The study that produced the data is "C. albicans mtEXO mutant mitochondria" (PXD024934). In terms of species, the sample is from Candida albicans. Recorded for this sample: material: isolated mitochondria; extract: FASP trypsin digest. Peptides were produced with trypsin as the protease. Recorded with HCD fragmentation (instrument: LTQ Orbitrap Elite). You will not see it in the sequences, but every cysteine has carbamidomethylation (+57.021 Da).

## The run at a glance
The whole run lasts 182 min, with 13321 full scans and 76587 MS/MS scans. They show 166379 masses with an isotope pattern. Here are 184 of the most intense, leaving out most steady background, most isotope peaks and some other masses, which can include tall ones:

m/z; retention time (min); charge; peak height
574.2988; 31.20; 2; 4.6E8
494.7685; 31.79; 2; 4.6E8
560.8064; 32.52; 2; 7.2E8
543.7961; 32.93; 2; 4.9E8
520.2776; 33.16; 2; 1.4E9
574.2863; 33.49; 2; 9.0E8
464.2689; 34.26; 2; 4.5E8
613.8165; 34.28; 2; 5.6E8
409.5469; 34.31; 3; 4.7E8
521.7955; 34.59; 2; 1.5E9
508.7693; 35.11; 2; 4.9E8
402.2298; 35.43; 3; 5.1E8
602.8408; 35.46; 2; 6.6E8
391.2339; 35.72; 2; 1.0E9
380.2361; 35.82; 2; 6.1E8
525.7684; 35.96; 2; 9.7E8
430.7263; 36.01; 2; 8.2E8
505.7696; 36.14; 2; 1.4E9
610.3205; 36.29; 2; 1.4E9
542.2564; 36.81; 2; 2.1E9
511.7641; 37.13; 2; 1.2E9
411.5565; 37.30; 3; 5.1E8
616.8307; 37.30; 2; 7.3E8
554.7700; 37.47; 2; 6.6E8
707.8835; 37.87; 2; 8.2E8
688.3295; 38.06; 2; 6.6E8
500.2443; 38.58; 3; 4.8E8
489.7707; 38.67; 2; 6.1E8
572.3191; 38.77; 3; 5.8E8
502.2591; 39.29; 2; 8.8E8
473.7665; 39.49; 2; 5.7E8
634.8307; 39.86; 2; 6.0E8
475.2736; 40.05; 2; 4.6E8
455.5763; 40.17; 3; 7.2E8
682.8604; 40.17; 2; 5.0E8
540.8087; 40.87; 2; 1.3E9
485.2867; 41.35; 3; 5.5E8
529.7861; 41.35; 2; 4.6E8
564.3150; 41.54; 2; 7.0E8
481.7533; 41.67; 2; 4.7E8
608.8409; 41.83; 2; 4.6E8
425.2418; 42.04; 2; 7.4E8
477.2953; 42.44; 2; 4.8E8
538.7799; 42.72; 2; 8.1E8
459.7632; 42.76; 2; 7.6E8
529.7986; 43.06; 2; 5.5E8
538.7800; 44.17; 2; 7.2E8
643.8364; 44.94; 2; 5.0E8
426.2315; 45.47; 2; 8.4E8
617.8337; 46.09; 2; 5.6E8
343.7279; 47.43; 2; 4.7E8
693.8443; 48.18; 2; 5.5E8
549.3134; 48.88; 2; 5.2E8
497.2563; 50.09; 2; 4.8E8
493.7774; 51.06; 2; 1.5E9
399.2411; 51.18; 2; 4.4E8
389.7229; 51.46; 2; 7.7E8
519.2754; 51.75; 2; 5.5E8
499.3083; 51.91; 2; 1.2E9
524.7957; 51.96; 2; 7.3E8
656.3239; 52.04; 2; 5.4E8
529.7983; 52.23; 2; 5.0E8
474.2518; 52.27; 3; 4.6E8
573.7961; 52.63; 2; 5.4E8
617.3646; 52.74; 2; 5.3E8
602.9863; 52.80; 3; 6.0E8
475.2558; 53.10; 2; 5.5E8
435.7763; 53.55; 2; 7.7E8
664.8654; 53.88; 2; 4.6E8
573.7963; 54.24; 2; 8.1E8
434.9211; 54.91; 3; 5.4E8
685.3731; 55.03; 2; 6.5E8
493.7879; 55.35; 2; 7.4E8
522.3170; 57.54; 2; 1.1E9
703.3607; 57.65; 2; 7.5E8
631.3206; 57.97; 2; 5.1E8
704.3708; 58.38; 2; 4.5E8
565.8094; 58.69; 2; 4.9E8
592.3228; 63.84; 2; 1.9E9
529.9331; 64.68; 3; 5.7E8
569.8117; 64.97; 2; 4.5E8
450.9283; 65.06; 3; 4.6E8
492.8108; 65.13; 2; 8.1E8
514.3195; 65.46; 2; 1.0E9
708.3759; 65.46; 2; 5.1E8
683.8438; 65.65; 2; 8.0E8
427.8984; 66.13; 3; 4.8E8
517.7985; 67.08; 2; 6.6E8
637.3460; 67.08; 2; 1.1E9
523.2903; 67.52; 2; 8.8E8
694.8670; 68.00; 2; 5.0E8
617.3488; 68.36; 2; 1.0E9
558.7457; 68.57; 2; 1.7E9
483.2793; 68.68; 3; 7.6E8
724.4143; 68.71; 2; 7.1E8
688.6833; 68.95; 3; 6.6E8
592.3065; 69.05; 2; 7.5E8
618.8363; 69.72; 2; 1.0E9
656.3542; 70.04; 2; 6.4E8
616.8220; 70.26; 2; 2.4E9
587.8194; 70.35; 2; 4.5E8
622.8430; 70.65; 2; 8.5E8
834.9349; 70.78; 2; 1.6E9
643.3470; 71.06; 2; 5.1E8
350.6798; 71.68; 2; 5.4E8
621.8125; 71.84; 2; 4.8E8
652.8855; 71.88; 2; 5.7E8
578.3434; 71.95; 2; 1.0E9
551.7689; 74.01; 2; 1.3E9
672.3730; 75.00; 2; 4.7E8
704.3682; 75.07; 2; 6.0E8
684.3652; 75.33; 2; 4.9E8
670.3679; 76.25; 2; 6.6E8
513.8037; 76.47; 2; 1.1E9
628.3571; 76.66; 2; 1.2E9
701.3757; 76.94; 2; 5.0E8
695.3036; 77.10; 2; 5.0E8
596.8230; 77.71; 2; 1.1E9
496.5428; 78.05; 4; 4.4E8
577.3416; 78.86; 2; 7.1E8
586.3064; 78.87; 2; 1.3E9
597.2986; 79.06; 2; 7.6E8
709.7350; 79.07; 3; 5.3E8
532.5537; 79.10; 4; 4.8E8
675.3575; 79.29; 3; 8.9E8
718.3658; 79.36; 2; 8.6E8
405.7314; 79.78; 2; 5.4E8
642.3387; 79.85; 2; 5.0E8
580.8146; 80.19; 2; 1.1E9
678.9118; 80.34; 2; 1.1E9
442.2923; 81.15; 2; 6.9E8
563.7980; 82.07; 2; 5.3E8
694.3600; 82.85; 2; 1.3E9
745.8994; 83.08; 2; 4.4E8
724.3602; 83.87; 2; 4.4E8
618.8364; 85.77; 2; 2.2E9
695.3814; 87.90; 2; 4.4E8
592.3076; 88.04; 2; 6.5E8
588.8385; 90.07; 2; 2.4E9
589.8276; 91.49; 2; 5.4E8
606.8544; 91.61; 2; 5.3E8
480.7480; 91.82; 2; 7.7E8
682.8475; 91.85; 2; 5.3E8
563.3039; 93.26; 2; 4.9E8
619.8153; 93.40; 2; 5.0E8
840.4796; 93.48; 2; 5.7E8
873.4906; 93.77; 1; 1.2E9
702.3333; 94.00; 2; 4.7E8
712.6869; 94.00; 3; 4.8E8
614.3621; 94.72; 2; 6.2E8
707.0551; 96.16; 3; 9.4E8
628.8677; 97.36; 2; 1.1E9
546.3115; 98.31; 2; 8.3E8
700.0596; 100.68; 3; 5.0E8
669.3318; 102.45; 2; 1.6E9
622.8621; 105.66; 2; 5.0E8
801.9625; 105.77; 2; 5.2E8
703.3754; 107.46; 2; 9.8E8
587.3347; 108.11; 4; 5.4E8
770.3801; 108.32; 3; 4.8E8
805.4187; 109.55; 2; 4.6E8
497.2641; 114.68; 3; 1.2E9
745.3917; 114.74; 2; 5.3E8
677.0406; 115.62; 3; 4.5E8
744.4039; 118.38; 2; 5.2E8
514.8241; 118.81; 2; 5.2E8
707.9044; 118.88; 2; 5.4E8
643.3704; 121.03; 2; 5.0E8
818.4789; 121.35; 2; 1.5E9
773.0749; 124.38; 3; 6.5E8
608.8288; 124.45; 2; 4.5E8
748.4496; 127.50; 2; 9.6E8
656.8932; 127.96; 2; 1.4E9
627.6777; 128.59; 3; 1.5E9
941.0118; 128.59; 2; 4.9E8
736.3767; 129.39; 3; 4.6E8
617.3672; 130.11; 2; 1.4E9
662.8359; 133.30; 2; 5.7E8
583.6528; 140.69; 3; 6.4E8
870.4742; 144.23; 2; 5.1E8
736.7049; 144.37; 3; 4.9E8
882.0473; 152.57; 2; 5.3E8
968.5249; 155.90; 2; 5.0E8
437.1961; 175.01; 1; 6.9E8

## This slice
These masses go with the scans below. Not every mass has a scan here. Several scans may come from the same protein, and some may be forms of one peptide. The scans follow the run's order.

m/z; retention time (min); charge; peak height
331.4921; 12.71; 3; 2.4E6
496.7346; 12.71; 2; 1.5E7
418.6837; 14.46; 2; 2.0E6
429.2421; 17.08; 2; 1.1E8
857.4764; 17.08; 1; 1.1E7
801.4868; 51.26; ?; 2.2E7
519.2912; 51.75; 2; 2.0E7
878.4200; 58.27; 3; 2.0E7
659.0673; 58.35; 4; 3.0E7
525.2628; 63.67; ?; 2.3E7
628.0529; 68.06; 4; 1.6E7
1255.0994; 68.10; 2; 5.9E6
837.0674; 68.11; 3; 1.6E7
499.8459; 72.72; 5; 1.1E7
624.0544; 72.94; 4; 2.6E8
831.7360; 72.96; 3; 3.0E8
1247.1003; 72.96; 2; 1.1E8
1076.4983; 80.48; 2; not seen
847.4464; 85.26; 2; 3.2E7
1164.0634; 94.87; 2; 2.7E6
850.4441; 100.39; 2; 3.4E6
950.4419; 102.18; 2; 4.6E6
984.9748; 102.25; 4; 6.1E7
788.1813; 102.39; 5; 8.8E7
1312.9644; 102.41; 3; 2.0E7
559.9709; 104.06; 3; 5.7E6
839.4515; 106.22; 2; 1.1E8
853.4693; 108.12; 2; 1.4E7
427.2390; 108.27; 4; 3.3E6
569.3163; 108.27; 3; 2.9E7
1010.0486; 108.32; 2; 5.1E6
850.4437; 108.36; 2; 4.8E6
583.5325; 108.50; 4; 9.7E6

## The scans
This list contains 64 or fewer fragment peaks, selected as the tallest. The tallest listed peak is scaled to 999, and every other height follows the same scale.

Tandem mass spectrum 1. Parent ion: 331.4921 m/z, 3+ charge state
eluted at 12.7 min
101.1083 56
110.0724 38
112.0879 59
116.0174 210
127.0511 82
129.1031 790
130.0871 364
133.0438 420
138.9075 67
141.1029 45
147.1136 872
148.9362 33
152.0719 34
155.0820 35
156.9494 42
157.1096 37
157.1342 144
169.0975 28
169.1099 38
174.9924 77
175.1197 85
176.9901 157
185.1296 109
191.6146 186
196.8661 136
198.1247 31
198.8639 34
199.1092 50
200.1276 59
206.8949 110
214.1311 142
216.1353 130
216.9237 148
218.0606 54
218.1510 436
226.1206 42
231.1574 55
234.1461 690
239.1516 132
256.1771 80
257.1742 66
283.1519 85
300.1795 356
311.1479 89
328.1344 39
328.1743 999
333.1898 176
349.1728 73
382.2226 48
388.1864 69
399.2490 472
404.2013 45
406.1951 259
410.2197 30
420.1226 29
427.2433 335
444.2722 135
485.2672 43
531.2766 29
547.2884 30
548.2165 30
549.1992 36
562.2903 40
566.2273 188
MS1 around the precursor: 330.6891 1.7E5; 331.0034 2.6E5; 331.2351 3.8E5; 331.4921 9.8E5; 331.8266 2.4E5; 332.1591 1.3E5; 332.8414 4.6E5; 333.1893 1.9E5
Potential peptides:
* RGNVCGDSK, confident
Source protein: Elongation factor 1-alpha 1 (TEF1, P0CY35)
Peak annotations:
y(1)	147.1136
y(2)	234.1461
y(3)	349.1728
y(4)	406.1951
y(5)	566.2273
b(2)	214.1311
b(3)	328.1743
b(4)	427.2433
y(1)-H2O	129.1031
y(1)-NH3	130.0871
y(2)-H2O	216.1353
y(4)-H2O	388.1864
y(5)-H2O	548.2165
y(5)-NH3	549.1992
b(3)-NH3	311.1479
b(4)-NH3	410.2197
a(3)	300.1795
a(4)	399.2490
internal CG	218.0606
internal CGDS	420.1226
imm(K)	101.1083
imm(R-NH3)	112.0879
imm(C(cam))	133.0438

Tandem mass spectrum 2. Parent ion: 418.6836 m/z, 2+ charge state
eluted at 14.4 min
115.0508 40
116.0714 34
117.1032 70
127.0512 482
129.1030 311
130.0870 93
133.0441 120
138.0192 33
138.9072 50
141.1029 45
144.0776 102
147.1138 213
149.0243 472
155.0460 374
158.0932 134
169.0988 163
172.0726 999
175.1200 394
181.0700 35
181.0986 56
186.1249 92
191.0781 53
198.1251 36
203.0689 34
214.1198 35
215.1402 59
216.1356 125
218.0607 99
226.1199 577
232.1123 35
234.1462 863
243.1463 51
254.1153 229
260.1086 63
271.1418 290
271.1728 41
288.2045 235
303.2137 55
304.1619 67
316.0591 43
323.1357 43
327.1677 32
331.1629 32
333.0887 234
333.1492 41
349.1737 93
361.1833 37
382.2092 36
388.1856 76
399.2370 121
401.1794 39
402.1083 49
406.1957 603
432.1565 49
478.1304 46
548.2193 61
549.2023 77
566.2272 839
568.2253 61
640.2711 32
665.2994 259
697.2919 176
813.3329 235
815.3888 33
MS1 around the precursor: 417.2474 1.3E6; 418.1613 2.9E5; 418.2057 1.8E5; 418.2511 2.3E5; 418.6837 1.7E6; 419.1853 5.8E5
Relative to scan 1, the neutral mass is about 156.10 Da lighter. The peaks in common include that scan's y(1), y(2), y(3), y(4) and y(5). Shifted by that mass: that scan's b(3) to 172.0726 (b(2) here), b(4) to 271.1418 (b(3) here).
Potential peptides:
* GNVCGDSK, confident
Source protein: Elongation factor 1-alpha 1 (TEF1, P0CY35)
Peak annotations:
y(1)	147.1138
y(2)	234.1462
y(3)	349.1737
y(4)	406.1957
y(5)	566.2272
y(6)	665.2994
y(6)++	333.1492
b(2)	172.0726
b(3)	271.1418
y(1)-H2O	129.1030
y(1)-NH3	130.0870
y(2)-H2O	216.1356
y(3)-H2O	331.1629
y(4)-H2O	388.1856
y(5)-H2O	548.2193
y(5)-NH3	549.2023
b(2)-NH3	155.0460
b(3)-NH3	254.1153
a(2)	144.0776
a(3)	243.1463
internal NV-CO	186.1249
internal DS	203.0689
internal NV	214.1198
internal CG	218.0607
internal VC-CO	232.1123
internal VC	260.1086
internal CGD	333.0887
internal VCGD	432.1565
imm(C(cam))	133.0441

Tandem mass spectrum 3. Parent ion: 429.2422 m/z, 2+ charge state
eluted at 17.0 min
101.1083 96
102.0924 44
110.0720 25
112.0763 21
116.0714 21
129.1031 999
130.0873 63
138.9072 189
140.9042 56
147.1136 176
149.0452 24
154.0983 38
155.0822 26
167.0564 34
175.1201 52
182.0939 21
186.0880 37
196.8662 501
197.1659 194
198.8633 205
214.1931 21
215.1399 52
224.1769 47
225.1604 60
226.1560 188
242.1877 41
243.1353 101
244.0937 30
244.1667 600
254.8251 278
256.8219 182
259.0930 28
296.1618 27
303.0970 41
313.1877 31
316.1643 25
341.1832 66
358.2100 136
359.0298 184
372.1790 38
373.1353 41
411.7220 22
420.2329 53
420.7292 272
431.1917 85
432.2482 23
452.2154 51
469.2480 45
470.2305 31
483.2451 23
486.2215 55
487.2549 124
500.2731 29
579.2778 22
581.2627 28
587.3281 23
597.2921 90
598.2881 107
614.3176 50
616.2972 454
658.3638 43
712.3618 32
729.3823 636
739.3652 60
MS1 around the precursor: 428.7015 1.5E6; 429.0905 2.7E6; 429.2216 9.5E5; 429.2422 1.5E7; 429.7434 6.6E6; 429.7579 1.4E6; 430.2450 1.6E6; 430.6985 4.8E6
Potential peptides:
* KLEENPK, confident
Source protein: Elongation factor 1-alpha 1 (TEF1, P0CY35)
Peak annotations:
y(1)	147.1136
y(2)	244.1667
y(3)	358.2100
y(4)	487.2549
y(5)	616.2972
y(6)	729.3823
b(2)	242.1877
b(4)	500.2731
b(5)	614.3176
y(1)-H2O	129.1031
y(1)-NH3	130.0873
y(2)-H2O	226.1560
y(3)-NH3	341.1832
y(4)-H2O	469.2480
y(4)-NH3	470.2305
y(5)-H2O	598.2881
y(6)-NH3	712.3618
b(2)-H2O	224.1769
b(2)-NH3	225.1604
b(4)-NH3	483.2451
b(5)-NH3	597.2921
a(1)	101.1083
a(2)	214.1931
parent-H2O++	420.2329
parent-NH3++	420.7292
internal LE-CO	215.1399
internal LE	243.1353
internal EN	244.0937
internal EE	259.0930
internal LEE	372.1790
internal EEN	373.1353
internal LEEN	486.2215

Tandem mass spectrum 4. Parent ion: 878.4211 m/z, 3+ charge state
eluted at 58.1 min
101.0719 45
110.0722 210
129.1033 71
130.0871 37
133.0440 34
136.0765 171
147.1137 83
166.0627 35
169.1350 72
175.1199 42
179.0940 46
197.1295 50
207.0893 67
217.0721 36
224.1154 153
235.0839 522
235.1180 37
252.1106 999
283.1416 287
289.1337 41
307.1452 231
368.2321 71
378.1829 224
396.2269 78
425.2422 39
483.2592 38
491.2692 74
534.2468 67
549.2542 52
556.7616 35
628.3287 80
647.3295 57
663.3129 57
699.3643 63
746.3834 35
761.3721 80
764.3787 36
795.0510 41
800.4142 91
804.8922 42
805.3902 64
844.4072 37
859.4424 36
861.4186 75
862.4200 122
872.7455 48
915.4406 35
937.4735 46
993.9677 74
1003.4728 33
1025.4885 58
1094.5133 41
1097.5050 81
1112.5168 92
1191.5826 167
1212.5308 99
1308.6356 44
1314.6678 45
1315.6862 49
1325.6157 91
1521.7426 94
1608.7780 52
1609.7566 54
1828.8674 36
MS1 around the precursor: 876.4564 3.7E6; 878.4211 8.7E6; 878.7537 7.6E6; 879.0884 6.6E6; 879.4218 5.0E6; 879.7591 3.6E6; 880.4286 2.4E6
Potential peptides:
* NHPGQISAGYSPVLDCHTAHIACK, confident
Source protein: Elongation factor 1-alpha 1 (TEF1, P0CY35)
Peak annotations:
y(1)	147.1137
y(2)	307.1452
y(3)	378.1829
y(4)	491.2692
y(5)	628.3287
y(6)	699.3643
y(7)	800.4142
y(8)	937.4735
y(9)	1097.5050
y(9)++	549.2542
y(10)	1212.5308
y(11)	1325.6157
y(11)++	663.3129
y(13)	1521.7426
y(13)++	761.3721
y(14)	1608.7780
y(14)++	804.8922
y(16)	1828.8674
y(18)++	993.9677
y(22)++	1191.5826
b(2)	252.1106
b(5)	534.2468
b(6)	647.3295
b(8)	805.3902
b(9)	862.4200
b(10)	1025.4885
b(11)	1112.5168
b(11)++	556.7616
b(13)	1308.6356
b(19)++	1003.4728
y(1)-H2O	129.1033
y(1)-NH3	130.0871
y(2)-H2O	289.1337
b(2)-NH3	235.0839
b(9)-H2O	844.4072
b(11)-H2O	1094.5133
a(2)	224.1154
parent-NH3+++	872.7455
internal PV-CO	169.1350
internal PV	197.1295
internal HP	235.1180
internal PGQ	283.1416
internal PGQI	396.2269
internal PVLD	425.2422
internal PGQIS	483.2592
imm(Q)	101.0719
imm(H)	110.0722
imm(C(cam))	133.0440
imm(Y)	136.0765

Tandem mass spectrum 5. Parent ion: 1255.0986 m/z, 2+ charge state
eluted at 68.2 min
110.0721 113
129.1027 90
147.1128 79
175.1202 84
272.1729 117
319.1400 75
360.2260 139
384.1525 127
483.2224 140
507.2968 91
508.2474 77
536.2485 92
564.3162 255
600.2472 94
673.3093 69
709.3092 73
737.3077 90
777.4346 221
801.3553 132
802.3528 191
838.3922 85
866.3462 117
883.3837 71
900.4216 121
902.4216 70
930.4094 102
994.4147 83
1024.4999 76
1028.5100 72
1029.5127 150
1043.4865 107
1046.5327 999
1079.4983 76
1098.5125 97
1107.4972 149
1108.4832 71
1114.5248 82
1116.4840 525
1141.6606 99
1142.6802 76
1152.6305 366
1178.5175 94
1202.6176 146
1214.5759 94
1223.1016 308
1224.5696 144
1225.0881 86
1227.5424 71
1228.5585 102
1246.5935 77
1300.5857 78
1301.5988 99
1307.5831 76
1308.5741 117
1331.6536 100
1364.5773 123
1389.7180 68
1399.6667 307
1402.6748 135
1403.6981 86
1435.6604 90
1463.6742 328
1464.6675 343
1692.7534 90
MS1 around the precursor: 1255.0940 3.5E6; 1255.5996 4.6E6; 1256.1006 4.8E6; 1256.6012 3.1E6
Potential peptides:
* SVEM(ox)HHEQLAEGVPGDNVGFNVK, confident
Source protein: Elongation factor 1-alpha 1 (TEF1, P0CY35)
Peak annotations:
y(1)	147.1128
y(3)	360.2260
y(4)	507.2968
y(5)	564.3162
y(7)	777.4346
y(10)	1046.5327
y(12)	1202.6176
y(13)	1331.6536
y(14)	1402.6748
b(5)	600.2472
b(6)	737.3077
b(7)	866.3462
b(8)	994.4147
b(9)	1107.4972
b(10)	1178.5175
b(11)	1307.5831
b(12)	1364.5773
b(13)	1463.6742
y(1)-H2O	129.1027
y(10)-H2O	1028.5100
y(10)-NH3	1029.5127
b(5)-CH4SO	536.2485
b(6)-CH4SO	673.3093
b(7)-CH4SO	802.3528
b(8)-CH4SO	930.4094
b(13)-CH4SO	1399.6667
a(6)	709.3092
a(9)	1079.4983
parent-CH4SO++	1223.1016
parent-NH3++	1246.5935
internal GFN	319.1400
internal PGDN	384.1525
internal PGDNV	483.2224
imm(H)	110.0721
b(13) iso1	1464.6675

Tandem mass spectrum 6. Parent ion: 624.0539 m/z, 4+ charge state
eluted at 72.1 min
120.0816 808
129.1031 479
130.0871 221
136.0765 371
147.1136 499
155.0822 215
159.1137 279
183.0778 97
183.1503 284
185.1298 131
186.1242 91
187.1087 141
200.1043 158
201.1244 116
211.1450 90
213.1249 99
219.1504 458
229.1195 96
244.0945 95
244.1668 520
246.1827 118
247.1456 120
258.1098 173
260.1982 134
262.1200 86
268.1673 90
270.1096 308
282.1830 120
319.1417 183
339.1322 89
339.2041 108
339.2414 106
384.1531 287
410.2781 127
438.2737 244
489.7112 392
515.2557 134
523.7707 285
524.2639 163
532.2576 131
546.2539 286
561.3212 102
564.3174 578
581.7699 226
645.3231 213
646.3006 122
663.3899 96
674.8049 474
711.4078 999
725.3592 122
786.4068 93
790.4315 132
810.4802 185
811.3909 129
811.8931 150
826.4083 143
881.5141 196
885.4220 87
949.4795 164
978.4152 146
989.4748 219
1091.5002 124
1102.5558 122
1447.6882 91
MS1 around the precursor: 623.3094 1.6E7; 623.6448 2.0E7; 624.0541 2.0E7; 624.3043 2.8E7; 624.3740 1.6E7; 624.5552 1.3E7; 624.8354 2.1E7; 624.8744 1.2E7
Relative to scan 5, this peptide measures about 16.00 Da lighter. The peaks in common include scan 5's y(1) and y(5). Shifted by that mass: that scan's b(8) to 978.4152, b(9) to 1091.5002.
Potential peptides:
* SVEMHHEQLAEGVPGDNVGFNVK, confident
Source protein: Elongation factor 1-alpha 1 (TEF1, P0CY35)
Peak annotations:
y(1)	147.1136
y(2)	246.1827
y(5)	564.3174
y(6)	663.3899
y(9)	949.4795
y(10)++	523.7707
b(2)	187.1087
b(8)	978.4152
b(8)++	489.7112
b(9)	1091.5002
b(9)++	546.2539
b(10)++	581.7699
b(11)++	646.3006
b(12)++	674.8049
y(1)-H2O	129.1031
y(1)-NH3	130.0871
y(10)-NH3++	515.2557
a(2)	159.1137
internal AEG	258.1098
internal PGD	270.1096
internal GFN	319.1417
internal PGDN	384.1531
imm(F)	120.0816
Further peaks fit a co-eluting peptide: VGPIAVPPGEAIK, 2+, precursor 624.37. Ions: y(2) 260.1982, b(5) 438.2737, y(7) 711.4078, y(8) 810.4802, y(9) 881.5141

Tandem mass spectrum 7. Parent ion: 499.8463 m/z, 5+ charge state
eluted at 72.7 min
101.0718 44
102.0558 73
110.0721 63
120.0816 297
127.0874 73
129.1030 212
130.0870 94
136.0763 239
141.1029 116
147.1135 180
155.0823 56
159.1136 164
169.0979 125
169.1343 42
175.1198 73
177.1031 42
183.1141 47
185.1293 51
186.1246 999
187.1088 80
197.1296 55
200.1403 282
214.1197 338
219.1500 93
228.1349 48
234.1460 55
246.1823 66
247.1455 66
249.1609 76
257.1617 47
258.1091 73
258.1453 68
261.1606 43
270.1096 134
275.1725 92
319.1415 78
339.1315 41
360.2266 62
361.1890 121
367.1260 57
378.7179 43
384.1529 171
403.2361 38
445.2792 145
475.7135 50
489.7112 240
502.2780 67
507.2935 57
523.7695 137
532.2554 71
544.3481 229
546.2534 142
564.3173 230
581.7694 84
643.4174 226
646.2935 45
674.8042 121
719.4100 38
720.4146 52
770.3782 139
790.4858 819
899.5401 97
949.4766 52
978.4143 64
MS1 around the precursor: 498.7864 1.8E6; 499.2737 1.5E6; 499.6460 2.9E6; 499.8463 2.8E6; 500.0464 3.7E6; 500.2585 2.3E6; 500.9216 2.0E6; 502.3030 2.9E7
Potential peptides:
* SVEMHHEQLAEGVPGDNVGFNVK at M+2, confident
Source protein: Elongation factor 1-alpha 1 (TEF1, P0CY35)
Peak annotations:
y(1)	147.1135
y(2)	246.1823
y(3)	360.2266
y(4)	507.2935
y(5)	564.3173
y(9)	949.4766
y(10)++	523.7695
b(2)	187.1088
b(8)	978.4143
b(8)++	489.7112
b(9)++	546.2534
b(10)++	581.7694
b(11)++	646.2935
b(12)++	674.8042
y(1)-H2O	129.1030
y(1)-NH3	130.0870
b(2)-H2O	169.0979
a(2)	159.1136
internal AEG	258.1091
internal PGD	270.1096
internal GFN	319.1415
internal FNV	361.1890
internal PGDN	384.1529
imm(Q)	101.0718
imm(E)	102.0558
imm(H)	110.0721
imm(F)	120.0816

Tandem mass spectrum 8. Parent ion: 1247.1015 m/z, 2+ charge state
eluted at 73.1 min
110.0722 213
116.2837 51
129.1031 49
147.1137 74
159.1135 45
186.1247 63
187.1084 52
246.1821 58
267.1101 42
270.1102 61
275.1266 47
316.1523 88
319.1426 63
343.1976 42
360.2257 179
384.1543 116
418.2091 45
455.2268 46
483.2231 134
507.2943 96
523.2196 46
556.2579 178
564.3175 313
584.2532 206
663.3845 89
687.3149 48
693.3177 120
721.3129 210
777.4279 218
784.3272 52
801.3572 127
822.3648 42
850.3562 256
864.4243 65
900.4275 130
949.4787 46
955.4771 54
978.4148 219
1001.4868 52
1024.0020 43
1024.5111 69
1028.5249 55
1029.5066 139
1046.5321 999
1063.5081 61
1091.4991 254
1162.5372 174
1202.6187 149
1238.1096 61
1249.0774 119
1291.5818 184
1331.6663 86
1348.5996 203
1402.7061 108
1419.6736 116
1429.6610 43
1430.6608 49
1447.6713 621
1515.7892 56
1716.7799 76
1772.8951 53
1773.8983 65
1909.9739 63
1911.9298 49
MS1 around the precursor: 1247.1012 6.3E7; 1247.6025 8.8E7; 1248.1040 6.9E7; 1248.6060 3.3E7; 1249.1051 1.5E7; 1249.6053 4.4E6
Same neutral mass as scan 6, at another charge. Shared peaks include that scan's b(2), b(8), b(9), y(1), y(2), y(5), y(6) and y(9).
Potential peptides:
* SVEMHHEQLAEGVPGDNVGFNVK, confident
Source protein: Elongation factor 1-alpha 1 (TEF1, P0CY35)
Peak annotations:
y(1)	147.1137
y(2)	246.1821
y(3)	360.2257
y(4)	507.2943
y(5)	564.3175
y(6)	663.3845
y(7)	777.4279
y(9)	949.4787
y(10)	1046.5321
y(12)	1202.6187
y(13)	1331.6663
y(14)	1402.7061
y(15)	1515.7892
y(17)	1772.8951
y(18)++	955.4771
y(19)++	1024.0020
b(2)	187.1084
b(3)	316.1523
b(5)	584.2532
b(6)	721.3129
b(7)	850.3562
b(8)	978.4148
b(9)	1091.4991
b(10)	1162.5372
b(11)	1291.5818
b(12)	1348.5996
b(13)	1447.6713
b(16)	1716.7799
y(1)-H2O	129.1031
y(3)-NH3	343.1976
y(10)-H2O	1028.5249
y(10)-NH3	1029.5066
b(13)-H2O	1429.6610
a(2)	159.1135
a(5)	556.2579
a(6)	693.3177
a(7)	822.3648
a(9)	1063.5081
a(13)	1419.6736
internal HE	267.1101
internal PGD	270.1102
internal HH	275.1266
internal GFN	319.1426
internal PGDN	384.1543
internal NVGF	418.2091
internal PGDNV	483.2231
imm(H)	110.0722
y(19)++ iso1	1024.5111
b(13)-H2O iso1	1430.6608
y(17) iso1	1773.8983

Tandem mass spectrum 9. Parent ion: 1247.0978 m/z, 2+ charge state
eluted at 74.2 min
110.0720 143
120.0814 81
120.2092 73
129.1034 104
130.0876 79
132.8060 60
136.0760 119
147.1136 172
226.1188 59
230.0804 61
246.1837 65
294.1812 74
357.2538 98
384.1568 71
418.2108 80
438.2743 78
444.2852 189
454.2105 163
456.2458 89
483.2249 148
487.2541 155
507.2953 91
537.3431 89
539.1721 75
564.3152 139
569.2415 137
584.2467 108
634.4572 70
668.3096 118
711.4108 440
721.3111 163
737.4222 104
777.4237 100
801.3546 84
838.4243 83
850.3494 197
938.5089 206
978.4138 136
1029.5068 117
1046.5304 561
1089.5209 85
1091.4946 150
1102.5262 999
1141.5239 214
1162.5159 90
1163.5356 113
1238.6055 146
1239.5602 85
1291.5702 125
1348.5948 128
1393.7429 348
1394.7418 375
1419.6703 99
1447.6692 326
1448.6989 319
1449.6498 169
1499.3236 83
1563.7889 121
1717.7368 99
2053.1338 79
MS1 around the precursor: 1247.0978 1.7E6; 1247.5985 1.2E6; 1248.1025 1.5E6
Same neutral mass as scan 6, at another charge, but 2 min later. Recurring here: scan 6's b(8), b(9), y(1), y(2) and y(5).
Potential peptides:
* SVEMHHEQLAEGVPGDNVGFNVK, confident
Source protein: Elongation factor 1-alpha 1 (TEF1, P0CY35)
Peak annotations:
y(1)	147.1136
y(2)	246.1837
y(4)	507.2953
y(5)	564.3152
y(7)	777.4237
y(10)	1046.5304
y(20)++	1089.5209
b(5)	584.2467
b(6)	721.3111
b(7)	850.3494
b(8)	978.4138
b(9)	1091.4946
b(10)	1162.5159
b(11)	1291.5702
b(12)	1348.5948
b(13)	1447.6692
y(1)-H2O	129.1034
y(1)-NH3	130.0876
y(10)-NH3	1029.5068
a(13)	1419.6703
parent-NH3++	1238.6055
internal NVGF	418.2108
imm(H)	110.0720
imm(F)	120.0814

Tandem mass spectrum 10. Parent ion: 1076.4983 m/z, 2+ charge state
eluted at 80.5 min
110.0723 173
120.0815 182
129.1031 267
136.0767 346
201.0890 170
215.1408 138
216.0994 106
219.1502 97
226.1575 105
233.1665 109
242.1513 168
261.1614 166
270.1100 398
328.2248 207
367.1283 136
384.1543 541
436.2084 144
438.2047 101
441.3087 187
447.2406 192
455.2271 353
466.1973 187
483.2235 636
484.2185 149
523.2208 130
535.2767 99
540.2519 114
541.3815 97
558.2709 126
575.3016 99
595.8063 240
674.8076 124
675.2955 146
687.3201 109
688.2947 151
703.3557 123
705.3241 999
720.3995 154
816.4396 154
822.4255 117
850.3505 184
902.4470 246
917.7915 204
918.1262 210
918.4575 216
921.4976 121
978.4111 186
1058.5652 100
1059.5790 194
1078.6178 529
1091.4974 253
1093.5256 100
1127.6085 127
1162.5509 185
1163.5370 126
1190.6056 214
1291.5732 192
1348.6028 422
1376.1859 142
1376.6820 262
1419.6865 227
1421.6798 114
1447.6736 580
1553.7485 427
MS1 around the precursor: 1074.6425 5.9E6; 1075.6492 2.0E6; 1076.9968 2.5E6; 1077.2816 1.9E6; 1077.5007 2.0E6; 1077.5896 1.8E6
Against scan 9, the neutral mass is about 341.20 Da lighter. Shared peaks include scan 9's b(7), b(8), b(9), b(11), b(12) and b(13). Moved by the same mass: scan 9's y(10) to 705.3241 (y(7) here).
Potential peptides:
* SVEMHHEQLAEGVPGDNVGF, probable
Source protein: Elongation factor 1-alpha 1 (TEF1, P0CY35)
Peak annotations:
y(7)	705.3241
b(7)	850.3505
b(8)	978.4111
b(9)	1091.4974
b(10)	1162.5509
b(11)	1291.5732
b(12)	1348.6028
b(12)++	674.8076
b(13)	1447.6736
y(7)-H2O	687.3201
y(7)-NH3	688.2947
internal PGD	270.1100
internal PGDN	384.1543
internal PGDNV	483.2235
imm(H)	110.0723
imm(F)	120.0815

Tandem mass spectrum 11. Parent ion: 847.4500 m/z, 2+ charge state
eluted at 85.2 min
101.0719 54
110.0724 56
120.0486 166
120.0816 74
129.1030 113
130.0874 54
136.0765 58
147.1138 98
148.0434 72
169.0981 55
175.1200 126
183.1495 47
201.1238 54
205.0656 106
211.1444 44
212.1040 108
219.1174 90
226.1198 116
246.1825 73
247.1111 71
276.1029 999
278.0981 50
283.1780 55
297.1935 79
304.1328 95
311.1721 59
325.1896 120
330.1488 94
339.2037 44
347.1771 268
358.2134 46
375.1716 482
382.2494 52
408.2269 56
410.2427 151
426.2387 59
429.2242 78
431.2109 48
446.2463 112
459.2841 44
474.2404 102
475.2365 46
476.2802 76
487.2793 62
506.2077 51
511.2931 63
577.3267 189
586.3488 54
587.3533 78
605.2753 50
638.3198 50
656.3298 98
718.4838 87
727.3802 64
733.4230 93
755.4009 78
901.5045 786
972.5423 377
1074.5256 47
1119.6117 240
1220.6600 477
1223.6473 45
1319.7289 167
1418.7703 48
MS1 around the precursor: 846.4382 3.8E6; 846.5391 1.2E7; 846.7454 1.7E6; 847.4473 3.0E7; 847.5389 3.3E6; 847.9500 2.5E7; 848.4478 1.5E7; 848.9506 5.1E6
Potential peptides:
* AGM(ox)VVTFAPAGVTTEVK, confident
Source protein: Elongation factor 1-alpha 1 (TEF1, P0CY35)
Peak annotations:
y(1)	147.1138
y(2)	246.1825
y(5)	577.3267
y(9)	901.5045
y(10)	972.5423
y(11)	1119.6117
y(12)	1220.6600
y(13)	1319.7289
b(3)	276.1029
b(4)	375.1716
b(5)	474.2404
y(1)-H2O	129.1030
y(1)-NH3	130.0874
b(3)-CH4SO	212.1040
b(4)-CH4SO	311.1721
b(5)-CH4SO	410.2427
b(6)-CH4SO	511.2931
a(2)	101.0719
a(4)	347.1771
a(5)	446.2463
internal AP	169.0981
internal VT	201.1238
internal GM(ox)	205.0656
internal M(ox)V-CO	219.1174
internal PAG	226.1198
internal M(ox)V	247.1111
internal GM(ox)V	304.1328
internal PAGV	325.1896
internal PAGVT	426.2387
imm(F)	120.0816

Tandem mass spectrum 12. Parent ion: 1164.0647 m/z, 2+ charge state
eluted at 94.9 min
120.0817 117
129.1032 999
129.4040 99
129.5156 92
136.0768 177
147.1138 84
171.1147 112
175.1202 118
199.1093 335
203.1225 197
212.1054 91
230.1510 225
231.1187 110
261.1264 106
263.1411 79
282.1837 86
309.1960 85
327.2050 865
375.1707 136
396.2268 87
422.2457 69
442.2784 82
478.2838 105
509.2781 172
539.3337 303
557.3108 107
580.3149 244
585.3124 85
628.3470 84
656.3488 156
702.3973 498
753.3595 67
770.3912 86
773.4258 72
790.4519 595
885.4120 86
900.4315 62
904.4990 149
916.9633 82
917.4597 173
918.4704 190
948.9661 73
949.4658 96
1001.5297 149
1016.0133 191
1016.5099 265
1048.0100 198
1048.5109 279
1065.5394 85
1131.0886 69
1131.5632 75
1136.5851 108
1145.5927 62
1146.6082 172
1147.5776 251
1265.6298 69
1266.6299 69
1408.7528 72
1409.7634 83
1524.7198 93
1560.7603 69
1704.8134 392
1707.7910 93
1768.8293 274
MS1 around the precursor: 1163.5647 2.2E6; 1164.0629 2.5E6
Potential peptides:
* MVPTKPM(ox)CVEAFTDYPPLGR at M+2, confident
Source protein: Elongation factor 1-alpha 1 (TEF1, P0CY35)
Peak annotations:
y(1)	175.1202
y(4)	442.2784
y(5)	539.3337
y(6)	702.3973
y(8)	918.4704
y(9)	1065.5394
y(10)	1136.5851
y(11)	1265.6298
y(13)	1524.7198
y(15)	1768.8293
y(16)++	948.9661
y(18)++	1048.0100
b(2)	231.1187
b(5)	557.3108
y(9)-NH3	1048.5109
y(15)-CH4SO	1704.8134
y(16)-CH4SO++	916.9633
y(18)-CH4SO++	1016.0133
a(2)	203.1225
internal PTK-H2O	309.1960
internal PTK	327.2050
imm(F)	120.0817
imm(Y)	136.0768
y(16)-CH4SO++ iso1	917.4597
y(16)++ iso1	949.4658
y(18)-CH4SO++ iso1	1016.5099
y(11) iso1	1266.6299

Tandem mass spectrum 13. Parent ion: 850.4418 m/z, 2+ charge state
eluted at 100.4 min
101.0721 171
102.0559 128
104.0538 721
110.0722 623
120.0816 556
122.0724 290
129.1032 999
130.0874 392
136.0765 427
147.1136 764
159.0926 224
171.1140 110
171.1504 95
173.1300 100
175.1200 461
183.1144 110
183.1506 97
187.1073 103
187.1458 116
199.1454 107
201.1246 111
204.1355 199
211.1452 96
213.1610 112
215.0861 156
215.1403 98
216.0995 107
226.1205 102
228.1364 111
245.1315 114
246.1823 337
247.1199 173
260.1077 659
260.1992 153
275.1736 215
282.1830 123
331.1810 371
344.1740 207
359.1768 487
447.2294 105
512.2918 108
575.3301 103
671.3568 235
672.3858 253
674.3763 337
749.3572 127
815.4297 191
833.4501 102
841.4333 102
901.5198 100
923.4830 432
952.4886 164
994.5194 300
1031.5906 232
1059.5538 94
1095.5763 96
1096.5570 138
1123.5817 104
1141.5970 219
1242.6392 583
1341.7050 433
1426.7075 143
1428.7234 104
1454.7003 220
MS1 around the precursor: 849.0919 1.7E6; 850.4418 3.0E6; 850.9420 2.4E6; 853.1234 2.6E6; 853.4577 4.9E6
Potential peptides:
* AGMVVTFAPAGVTTEVK plus a sodium ion in place of a proton (+21.982 Da), site not determined, probable
Source protein: Elongation factor 1-alpha 1 (TEF1, P0CY35)
Peak annotations:
y(1)	147.1136
y(2)	246.1823
y(9)	923.4830
y(10)	994.5194
y(11)	1141.5970
y(12)	1242.6392
y(13)	1341.7050
y(13)++	671.3568
b(3)	260.1077
b(4)	359.1768
b(15)	1454.7003
y(1)-H2O	129.1032
y(1)-NH3	130.0874
y(11)-H2O	1123.5817
a(2)	101.0721
a(4)	331.1810
a(15)	1426.7075
parent-H2O++	841.4333
internal VV-CO	171.1504
internal VT-CO	173.1300
internal VT-H2O	183.1144
internal VV	199.1454
internal VT	201.1246
internal PAG	226.1205
internal AGV	228.1364
imm(M)	104.0538
imm(F)	120.0816

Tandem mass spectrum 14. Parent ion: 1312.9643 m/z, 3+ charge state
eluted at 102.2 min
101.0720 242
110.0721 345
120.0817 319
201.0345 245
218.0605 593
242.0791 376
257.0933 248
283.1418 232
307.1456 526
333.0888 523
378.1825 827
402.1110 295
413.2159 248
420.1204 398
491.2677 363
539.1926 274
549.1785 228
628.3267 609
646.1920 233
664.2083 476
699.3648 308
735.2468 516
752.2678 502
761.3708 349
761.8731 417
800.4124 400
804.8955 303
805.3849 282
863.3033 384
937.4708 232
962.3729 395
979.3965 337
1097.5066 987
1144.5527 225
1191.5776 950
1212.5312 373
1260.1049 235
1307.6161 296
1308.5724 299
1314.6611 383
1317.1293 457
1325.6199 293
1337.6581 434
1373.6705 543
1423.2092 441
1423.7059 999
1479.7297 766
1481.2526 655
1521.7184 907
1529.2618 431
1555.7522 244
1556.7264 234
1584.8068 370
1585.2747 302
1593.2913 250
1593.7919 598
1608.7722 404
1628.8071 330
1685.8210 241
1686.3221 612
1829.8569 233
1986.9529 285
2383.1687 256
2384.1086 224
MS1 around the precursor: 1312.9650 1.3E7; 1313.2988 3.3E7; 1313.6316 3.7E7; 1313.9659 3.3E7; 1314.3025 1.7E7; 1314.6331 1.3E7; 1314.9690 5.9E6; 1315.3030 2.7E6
Compared with scan 4, this peptide measures about 1303.63 Da heavier. Recurring here: that scan's y(9), y(10), y(11), y(13), y(13)++, y(14), y(14)++ and y(22)++. Shifted by that mass: that scan's b(2) to 1555.7522 (b(14) here).
Potential peptides:
* GCDSFNAQVIVLNHPGQISAGYSPVLDCHTAHIACK, confident
Source protein: Elongation factor 1-alpha 1 (TEF1, P0CY35)
Peak annotations:
y(2)	307.1456
y(3)	378.1825
y(4)	491.2677
y(5)	628.3267
y(6)	699.3648
y(7)	800.4124
y(8)	937.4708
y(9)	1097.5066
y(10)	1212.5312
y(11)	1325.6199
y(13)	1521.7184
y(13)++	761.3708
y(14)	1608.7722
y(14)++	804.8955
y(18)	1986.9529
y(22)++	1191.5776
y(23)++	1260.1049
y(24)++	1317.1293
y(25)++	1373.6705
y(26)++	1423.2092
y(27)++	1479.7297
y(28)++	1529.2618
y(29)++	1593.2913
y(30)++	1628.8071
b(2)	218.0605
b(3)	333.0888
b(4)	420.1204
b(7)	752.2678
b(9)	979.3965
b(14)	1555.7522
y(11)-H2O	1307.6161
y(11)-NH3	1308.5724
y(29)-NH3++	1584.8068
b(4)-H2O	402.1110
b(5)-H2O	549.1785
b(6)-NH3	664.2083
b(7)-NH3	735.2468
b(8)-NH3	863.3033
b(9)-NH3	962.3729
internal PGQ	283.1418
internal NAQV	413.2159
imm(Q)	101.0720
imm(H)	110.0721
imm(F)	120.0817
y(13)++ iso1	761.8731
y(26)++ iso1	1423.7059
y(29)++ iso1	1593.7919

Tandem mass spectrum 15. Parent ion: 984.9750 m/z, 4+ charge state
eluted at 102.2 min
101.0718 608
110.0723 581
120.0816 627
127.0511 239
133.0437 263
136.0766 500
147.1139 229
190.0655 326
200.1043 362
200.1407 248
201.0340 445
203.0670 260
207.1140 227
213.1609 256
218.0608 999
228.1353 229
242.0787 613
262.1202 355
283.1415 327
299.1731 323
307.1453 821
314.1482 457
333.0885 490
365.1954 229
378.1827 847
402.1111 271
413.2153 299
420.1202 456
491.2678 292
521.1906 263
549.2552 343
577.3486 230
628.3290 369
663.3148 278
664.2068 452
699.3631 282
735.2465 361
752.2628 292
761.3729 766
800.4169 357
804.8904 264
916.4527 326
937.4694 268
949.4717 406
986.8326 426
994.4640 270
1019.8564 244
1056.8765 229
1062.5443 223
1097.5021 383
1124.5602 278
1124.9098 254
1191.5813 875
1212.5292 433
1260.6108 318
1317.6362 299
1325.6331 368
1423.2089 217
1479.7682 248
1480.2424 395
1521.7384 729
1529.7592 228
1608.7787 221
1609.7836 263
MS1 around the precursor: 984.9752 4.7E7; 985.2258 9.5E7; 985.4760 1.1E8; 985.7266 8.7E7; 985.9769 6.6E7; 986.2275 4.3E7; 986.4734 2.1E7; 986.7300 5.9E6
The same neutral mass as scan 14, in a different charge state and at about the same time. Recurring here: scan 14's y(10), y(11), y(13), y(13)++, y(14), y(14)++, y(22)++ and y(26)++.
Potential peptides:
* GCDSFNAQVIVLNHPGQISAGYSPVLDCHTAHIACK, confident
Source protein: Elongation factor 1-alpha 1 (TEF1, P0CY35)
Peak annotations:
y(1)	147.1139
y(2)	307.1453
y(3)	378.1827
y(4)	491.2678
y(5)	628.3290
y(6)	699.3631
y(7)	800.4169
y(8)	937.4694
y(9)	1097.5021
y(9)++	549.2552
y(10)	1212.5292
y(11)	1325.6331
y(11)++	663.3148
y(13)	1521.7384
y(13)++	761.3729
y(14)	1608.7787
y(14)++	804.8904
y(22)++	1191.5813
y(26)++	1423.2089
y(27)+++	986.8326
y(28)+++	1019.8564
y(29)+++	1062.5443
b(2)	218.0608
b(3)	333.0885
b(4)	420.1202
b(7)	752.2628
b(4)-H2O	402.1111
b(6)-NH3	664.2068
b(7)-NH3	735.2465
a(2)	190.0655
internal AQ	200.1043
internal QV-CO	200.1407
internal DS	203.0670
internal VI	213.1609
internal QV	228.1353
internal FN	262.1202
internal PGQ	283.1415
internal AQV	299.1731
internal NAQ	314.1482
internal LNH	365.1954
internal NAQV	413.2153
imm(Q)	101.0718
imm(H)	110.0723
imm(F)	120.0816
imm(C(cam))	133.0437
imm(Y)	136.0766
y(14) iso1	1609.7836

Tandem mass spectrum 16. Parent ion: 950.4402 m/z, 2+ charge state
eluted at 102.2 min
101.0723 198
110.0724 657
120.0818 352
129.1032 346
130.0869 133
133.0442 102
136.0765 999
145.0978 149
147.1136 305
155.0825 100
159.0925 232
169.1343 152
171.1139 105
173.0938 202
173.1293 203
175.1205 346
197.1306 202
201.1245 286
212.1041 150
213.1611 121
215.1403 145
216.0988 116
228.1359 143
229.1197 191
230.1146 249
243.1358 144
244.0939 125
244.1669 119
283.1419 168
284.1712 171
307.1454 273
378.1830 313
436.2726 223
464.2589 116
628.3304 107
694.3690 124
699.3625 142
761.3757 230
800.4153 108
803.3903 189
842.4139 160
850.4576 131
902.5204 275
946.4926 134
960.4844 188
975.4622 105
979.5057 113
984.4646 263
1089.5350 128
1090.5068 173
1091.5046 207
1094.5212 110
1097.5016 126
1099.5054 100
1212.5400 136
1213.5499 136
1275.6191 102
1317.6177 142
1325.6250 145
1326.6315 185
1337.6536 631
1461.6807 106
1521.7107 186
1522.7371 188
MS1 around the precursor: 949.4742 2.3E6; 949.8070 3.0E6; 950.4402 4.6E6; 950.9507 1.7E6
Against scan 4, the neutral mass is about 733.38 Da lighter. Shared peaks include scan 4's y(5), y(6), y(7), y(9), y(10), y(11), y(13) and y(13)++.
Potential peptides:
* AGYSPVLDCHTAHIACK, probable
Source protein: Elongation factor 1-alpha 1 (TEF1, P0CY35)
Peak annotations:
y(1)	147.1136
y(2)	307.1454
y(3)	378.1830
y(5)	628.3304
y(6)	699.3625
y(7)	800.4153
y(9)	1097.5016
y(10)	1212.5400
y(11)	1325.6250
y(13)	1521.7107
y(13)++	761.3757
b(8)	803.3903
b(14)	1522.7371
y(1)-H2O	129.1032
y(1)-NH3	130.0869
a(2)	101.0723
imm(H)	110.0724
imm(C(cam))	133.0442
imm(Y)	136.0765
y(10) iso1	1213.5499
y(11) iso1	1326.6315

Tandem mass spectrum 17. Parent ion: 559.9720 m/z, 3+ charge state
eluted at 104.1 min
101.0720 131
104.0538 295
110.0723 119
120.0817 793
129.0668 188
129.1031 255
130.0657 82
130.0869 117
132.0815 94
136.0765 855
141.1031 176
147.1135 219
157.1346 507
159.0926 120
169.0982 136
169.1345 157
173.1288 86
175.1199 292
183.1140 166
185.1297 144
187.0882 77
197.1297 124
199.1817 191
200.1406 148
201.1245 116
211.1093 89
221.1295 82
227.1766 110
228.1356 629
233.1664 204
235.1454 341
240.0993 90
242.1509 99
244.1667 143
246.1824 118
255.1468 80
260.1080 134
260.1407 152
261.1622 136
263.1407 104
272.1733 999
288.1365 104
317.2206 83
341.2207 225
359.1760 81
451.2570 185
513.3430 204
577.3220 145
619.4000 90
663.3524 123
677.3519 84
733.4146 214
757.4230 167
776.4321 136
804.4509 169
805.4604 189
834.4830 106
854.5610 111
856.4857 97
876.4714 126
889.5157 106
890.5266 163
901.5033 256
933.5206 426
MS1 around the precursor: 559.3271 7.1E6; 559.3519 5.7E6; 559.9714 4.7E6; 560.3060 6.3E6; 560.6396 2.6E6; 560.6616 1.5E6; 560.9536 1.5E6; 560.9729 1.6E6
Relative to scan 11, this peptide measures about 15.99 Da lighter. Shared peaks include that scan's y(1), y(2), y(5) and y(9). Moved by the same mass: scan 11's b(3) to 260.1080, b(4) to 359.1760.
Potential peptides:
* AGMVVTFAPAGVTTEVK, confident
Source protein: Elongation factor 1-alpha 1 (TEF1, P0CY35)
Peak annotations:
y(1)	147.1135
y(2)	246.1824
y(5)	577.3220
y(7)	733.4146
y(8)	804.4509
y(9)	901.5033
y(9)++	451.2570
b(2)	129.0668
b(3)	260.1080
b(4)	359.1760
y(1)-H2O	129.1031
y(1)-NH3	130.0869
a(2)	101.0720
internal AGV	228.1356
internal GMV	288.1365
imm(M)	104.0538
imm(F)	120.0817
Further peaks fit a co-eluting peptide: AIGAGEFALLR, 2+, precursor 559.33. Ions: y(1) 175.1199, b(2) 185.1297, b(3) 242.1509, y(5) 619.4000, y(7) 805.4604, y(9) 933.5206

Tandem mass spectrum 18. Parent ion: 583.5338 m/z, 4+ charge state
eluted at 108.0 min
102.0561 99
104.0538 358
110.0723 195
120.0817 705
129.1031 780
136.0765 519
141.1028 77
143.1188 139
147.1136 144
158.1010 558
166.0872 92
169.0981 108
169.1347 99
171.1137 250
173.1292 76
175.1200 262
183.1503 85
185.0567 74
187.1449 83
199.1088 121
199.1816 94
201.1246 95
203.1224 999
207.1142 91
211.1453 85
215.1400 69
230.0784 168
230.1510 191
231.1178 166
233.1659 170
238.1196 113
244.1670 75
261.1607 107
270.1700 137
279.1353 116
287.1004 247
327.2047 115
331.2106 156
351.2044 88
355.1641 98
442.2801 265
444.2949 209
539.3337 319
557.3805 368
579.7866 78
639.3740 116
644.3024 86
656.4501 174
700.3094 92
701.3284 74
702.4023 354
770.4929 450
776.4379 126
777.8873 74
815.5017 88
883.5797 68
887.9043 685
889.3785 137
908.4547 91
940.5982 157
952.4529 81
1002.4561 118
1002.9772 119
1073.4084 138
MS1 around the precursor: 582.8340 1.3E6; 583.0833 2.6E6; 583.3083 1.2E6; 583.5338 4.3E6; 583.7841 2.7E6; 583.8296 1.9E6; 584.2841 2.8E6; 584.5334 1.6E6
Potential peptides:
* MVPTKPMCVEAFTDYPPLGR plus a sodium ion in place of a proton (+21.982 Da), site not determined, possible
Source protein: Elongation factor 1-alpha 1 (TEF1, P0CY35), if the peptide is right
Peak annotations:
y(1)	175.1200
y(4)	442.2801
y(5)	539.3337
y(5)++	270.1700
y(6)	702.4023
y(10)++	579.7866
y(11)++	644.3024
y(15)++	887.9043
b(2)	231.1178
a(2)	203.1224
internal PTK	327.2047
imm(E)	102.0561
imm(M)	104.0538
imm(F)	120.0817
imm(Y)	136.0765

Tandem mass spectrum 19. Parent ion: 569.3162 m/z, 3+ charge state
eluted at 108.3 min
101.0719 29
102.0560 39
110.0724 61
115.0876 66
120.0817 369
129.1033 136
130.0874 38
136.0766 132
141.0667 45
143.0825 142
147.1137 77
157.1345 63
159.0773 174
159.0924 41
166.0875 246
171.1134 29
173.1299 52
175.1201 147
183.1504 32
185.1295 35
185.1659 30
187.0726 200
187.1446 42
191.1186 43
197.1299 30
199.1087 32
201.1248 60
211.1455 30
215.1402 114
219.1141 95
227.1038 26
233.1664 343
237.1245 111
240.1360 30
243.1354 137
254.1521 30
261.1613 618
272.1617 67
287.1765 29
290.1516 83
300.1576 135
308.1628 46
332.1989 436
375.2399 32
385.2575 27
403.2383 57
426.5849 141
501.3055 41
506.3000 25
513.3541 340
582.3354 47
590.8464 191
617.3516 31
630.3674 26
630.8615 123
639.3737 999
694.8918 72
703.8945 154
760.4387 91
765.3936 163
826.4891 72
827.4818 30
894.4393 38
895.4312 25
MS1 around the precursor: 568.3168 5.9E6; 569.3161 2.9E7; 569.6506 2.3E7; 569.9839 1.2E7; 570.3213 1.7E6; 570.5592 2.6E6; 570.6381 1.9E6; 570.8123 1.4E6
Potential peptides:
* DAIEPPTRPTDKPLR, confident
Source protein: Elongation factor 1-alpha 1 (TEF1, P0CY35)
Peak annotations:
y(1)	175.1201
y(3)	385.2575
y(4)	513.3541
y(7)	826.4891
y(10)++	590.8464
y(11)++	639.3737
y(12)++	703.8945
y(13)++	760.4387
b(2)	187.0726
b(3)	300.1576
y(10)-NH3++	582.3354
y(11)-H2O++	630.3674
y(11)-NH3++	630.8615
y(12)-H2O++	694.8918
a(2)	159.0773
a(3)	272.1617
imm(E)	102.0560

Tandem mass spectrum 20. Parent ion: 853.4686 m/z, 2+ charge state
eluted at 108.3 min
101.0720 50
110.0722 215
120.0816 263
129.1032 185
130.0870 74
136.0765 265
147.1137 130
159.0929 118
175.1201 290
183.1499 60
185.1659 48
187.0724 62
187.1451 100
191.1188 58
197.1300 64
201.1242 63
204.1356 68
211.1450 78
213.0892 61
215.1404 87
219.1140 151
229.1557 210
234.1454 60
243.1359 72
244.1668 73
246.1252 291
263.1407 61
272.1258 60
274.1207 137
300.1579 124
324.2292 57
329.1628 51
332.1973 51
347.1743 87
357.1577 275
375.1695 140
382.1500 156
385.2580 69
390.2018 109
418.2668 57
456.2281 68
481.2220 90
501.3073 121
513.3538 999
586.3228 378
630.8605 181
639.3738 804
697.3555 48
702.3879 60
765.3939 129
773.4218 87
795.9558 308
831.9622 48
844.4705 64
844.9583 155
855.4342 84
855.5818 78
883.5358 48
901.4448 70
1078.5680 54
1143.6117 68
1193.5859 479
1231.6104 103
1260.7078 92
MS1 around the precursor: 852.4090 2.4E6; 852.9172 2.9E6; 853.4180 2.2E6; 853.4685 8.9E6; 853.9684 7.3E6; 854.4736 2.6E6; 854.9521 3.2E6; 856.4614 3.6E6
Same neutral mass as scan 19, in a different charge state and at about the same time. Shared peaks include that scan's b(2), b(3), y(1), y(3), y(4) and y(11)++.
Potential peptides:
* DAIEPPTRPTDKPLR, confident
Source protein: Elongation factor 1-alpha 1 (TEF1, P0CY35)
Peak annotations:
y(1)	175.1201
y(3)	385.2580
y(4)	513.3538
y(11)++	639.3738
y(14)++	795.9558
b(2)	187.0724
b(3)	300.1579
b(10)	1078.5680
b(11)	1193.5859
y(11)-NH3	1260.7078
y(11)-NH3++	630.8605
parent-H2O++	844.4705
parent-NH3++	844.9583

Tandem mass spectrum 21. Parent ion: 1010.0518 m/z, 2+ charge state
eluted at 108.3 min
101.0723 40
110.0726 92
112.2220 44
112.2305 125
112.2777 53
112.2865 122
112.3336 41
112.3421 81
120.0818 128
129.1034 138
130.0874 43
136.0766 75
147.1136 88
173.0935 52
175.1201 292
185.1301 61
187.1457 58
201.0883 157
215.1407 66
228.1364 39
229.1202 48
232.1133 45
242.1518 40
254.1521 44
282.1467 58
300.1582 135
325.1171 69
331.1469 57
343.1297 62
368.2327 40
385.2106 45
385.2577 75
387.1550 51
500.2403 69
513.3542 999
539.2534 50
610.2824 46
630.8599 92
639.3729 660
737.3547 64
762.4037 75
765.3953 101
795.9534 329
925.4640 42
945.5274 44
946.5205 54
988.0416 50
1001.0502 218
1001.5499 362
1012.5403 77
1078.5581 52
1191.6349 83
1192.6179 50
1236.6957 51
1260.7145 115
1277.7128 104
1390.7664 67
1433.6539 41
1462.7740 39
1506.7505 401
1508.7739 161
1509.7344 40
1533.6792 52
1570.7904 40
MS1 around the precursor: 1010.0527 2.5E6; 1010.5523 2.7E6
Compared with scan 19, the neutral mass is about 313.16 Da heavier. Shared peaks include scan 19's y(1), y(3), y(4) and y(11)++. Moved by the same mass: that scan's b(2) to 500.2403 (b(5) here).
Potential peptides:
* EAIDAIEPPTRPTDKPLR, probable
Source protein: Elongation factor 1-alpha 1 (TEF1, P0CY35)
Peak annotations:
y(1)	175.1201
y(3)	385.2577
y(4)	513.3542
y(11)++	639.3729
y(14)++	795.9534
y(17)++	945.5274
b(2)	201.0883
b(5)	500.2403
b(14)	1506.7505
y(3)-NH3	368.2327
y(11)-NH3	1260.7145
y(11)-NH3++	630.8599
a(2)	173.0935
parent-H2O++	1001.0502
parent-NH3++	1001.5499
internal AI	185.1301
internal ID	229.1202
internal AID	300.1582

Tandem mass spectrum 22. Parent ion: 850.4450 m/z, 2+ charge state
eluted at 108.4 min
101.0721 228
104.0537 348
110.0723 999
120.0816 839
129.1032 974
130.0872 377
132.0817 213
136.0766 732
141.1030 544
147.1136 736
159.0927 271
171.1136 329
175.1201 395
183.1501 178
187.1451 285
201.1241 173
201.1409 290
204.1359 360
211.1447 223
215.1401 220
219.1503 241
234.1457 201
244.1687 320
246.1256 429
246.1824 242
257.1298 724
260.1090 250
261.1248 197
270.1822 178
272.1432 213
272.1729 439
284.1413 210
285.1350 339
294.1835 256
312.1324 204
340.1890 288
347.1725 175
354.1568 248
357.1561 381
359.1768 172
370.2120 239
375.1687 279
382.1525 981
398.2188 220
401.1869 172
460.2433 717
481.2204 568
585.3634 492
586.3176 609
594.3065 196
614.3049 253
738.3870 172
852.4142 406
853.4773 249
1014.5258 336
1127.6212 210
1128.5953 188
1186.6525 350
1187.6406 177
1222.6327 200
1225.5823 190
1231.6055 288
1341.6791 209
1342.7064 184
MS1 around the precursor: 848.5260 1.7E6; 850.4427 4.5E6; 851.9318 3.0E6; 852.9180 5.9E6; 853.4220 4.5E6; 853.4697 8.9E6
Potential peptides:
* AGMVVTFAPAGVTTEVK with a sodium ion in place of a proton (+21.982 Da) (unlocalised), unlikely
Source protein: Elongation factor 1-alpha 1 (TEF1, P0CY35), if the peptide is right
Peak annotations:
y(1)	147.1136
y(2)	246.1824
b(3)	260.1090
b(4)	359.1768
y(1)-H2O	129.1032
y(1)-NH3	130.0872
a(2)	101.0721
imm(M)	104.0537
imm(F)	120.0816

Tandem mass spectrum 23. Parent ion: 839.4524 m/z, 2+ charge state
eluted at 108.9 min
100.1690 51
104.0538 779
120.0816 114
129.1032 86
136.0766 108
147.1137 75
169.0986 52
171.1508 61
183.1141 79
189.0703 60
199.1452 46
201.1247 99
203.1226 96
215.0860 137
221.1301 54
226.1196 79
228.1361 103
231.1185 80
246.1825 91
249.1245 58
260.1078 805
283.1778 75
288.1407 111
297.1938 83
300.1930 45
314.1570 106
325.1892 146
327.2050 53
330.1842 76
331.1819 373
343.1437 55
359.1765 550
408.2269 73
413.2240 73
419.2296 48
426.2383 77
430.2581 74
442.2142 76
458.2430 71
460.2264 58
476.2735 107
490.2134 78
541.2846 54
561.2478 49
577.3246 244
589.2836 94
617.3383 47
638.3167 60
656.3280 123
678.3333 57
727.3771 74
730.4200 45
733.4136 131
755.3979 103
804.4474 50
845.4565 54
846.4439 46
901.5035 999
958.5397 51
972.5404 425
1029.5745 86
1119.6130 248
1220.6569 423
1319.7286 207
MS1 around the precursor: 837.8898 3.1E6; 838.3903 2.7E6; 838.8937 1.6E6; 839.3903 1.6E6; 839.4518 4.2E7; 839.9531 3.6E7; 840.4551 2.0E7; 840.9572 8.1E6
The same neutral mass as scan 17, at another charge, but 5 min later. Shared peaks include scan 17's b(3), b(4), y(1), y(2), y(5), y(7), y(8) and y(9).
Potential peptides:
* AGMVVTFAPAGVTTEVK, confident
Source protein: Elongation factor 1-alpha 1 (TEF1, P0CY35)
Peak annotations:
y(1)	147.1137
y(2)	246.1825
y(4)	476.2735
y(5)	577.3246
y(7)	733.4136
y(8)	804.4474
y(9)	901.5035
y(10)	972.5404
y(11)	1119.6130
y(12)	1220.6569
y(13)	1319.7286
b(3)	260.1078
b(4)	359.1765
b(5)	458.2430
y(1)-H2O	129.1032
b(6)-H2O	541.2846
a(4)	331.1819
internal AP	169.0986
internal VV-CO	171.1508
internal VT-H2O	183.1141
internal GM	189.0703
internal VV	199.1452
internal VT	201.1247
internal MV-CO	203.1226
internal TF-CO	221.1301
internal PAG	226.1196
internal AGV	228.1361
internal MV	231.1185
internal TF	249.1245
internal GMV	288.1407
internal VVT	300.1930
internal PAGV	325.1892
internal MVV	330.1842
internal VTFA	419.2296
internal PAGVT	426.2383
imm(M)	104.0538
imm(F)	120.0816

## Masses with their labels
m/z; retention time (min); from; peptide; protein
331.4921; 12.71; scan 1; RGNVCGDSK; TEF1
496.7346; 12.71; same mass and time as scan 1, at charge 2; RGNVCGDSK; TEF1
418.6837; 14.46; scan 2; GNVCGDSK; TEF1
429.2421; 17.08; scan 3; KLEENPK; TEF1
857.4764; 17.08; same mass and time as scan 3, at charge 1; KLEENPK; TEF1
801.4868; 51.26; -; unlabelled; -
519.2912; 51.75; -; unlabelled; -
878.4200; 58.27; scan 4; NHPGQISAGYSPVLDCHTAHIACK; TEF1
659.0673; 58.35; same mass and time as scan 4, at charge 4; NHPGQISAGYSPVLDCHTAHIACK; TEF1
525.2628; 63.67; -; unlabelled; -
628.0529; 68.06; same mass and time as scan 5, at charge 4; SVEM(ox)HHEQLAEGVPGDNVGFNVK; TEF1
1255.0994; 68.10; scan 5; SVEM(ox)HHEQLAEGVPGDNVGFNVK; TEF1
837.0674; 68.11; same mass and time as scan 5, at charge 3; SVEM(ox)HHEQLAEGVPGDNVGFNVK; TEF1
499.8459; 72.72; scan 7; SVEMHHEQLAEGVPGDNVGFNVK at M+2; TEF1
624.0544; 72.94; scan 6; SVEMHHEQLAEGVPGDNVGFNVK; TEF1
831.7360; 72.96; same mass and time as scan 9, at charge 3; SVEMHHEQLAEGVPGDNVGFNVK; TEF1
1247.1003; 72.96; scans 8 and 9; SVEMHHEQLAEGVPGDNVGFNVK; TEF1
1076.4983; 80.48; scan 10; SVEMHHEQLAEGVPGDNVGF; TEF1
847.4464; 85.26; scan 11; AGM(ox)VVTFAPAGVTTEVK; TEF1
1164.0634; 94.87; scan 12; MVPTKPM(ox)CVEAFTDYPPLGR at M+2; TEF1
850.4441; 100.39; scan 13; AGMVVTFAPAGVTTEVK + a sodium ion in place of a proton (+21.982 Da) (site open); TEF1
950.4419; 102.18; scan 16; AGYSPVLDCHTAHIACK; TEF1
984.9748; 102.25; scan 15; GCDSFNAQVIVLNHPGQISAGYSPVLDCHTAHIACK; TEF1
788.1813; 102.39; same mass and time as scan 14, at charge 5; GCDSFNAQVIVLNHPGQISAGYSPVLDCHTAHIACK; TEF1
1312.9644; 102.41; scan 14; GCDSFNAQVIVLNHPGQISAGYSPVLDCHTAHIACK; TEF1
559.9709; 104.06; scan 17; AGMVVTFAPAGVTTEVK; TEF1
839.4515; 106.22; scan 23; AGMVVTFAPAGVTTEVK; TEF1
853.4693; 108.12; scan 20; DAIEPPTRPTDKPLR; TEF1
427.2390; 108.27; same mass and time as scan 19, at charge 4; DAIEPPTRPTDKPLR; TEF1
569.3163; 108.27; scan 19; DAIEPPTRPTDKPLR; TEF1
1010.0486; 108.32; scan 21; EAIDAIEPPTRPTDKPLR; TEF1
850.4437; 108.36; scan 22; AGMVVTFAPAGVTTEVK, carrying a sodium ion in place of a proton (+21.982 Da) at an undetermined site (only a guess); TEF1, if the peptide is right
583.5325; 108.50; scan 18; MVPTKPMCVEAFTDYPPLGR with a sodium ion in place of a proton (+21.982 Da) (unlocalised) (only a guess); TEF1, if the peptide is right

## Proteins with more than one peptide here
- Scans 1, 2, 3, 4, 5, 6, 7, 8, 9, 10, 11, 12, 13, 14, 15, 16, 17, 19, 20, 21 and 23: 12 peptides of Elongation factor 1-alpha 1 (TEF1, P0CY35). These scans cover residues 228-245, 272-311, 320-328, 334-369, 384-390 and 402-421 of its 458 residues. Scans 18 and 22 may belong here too.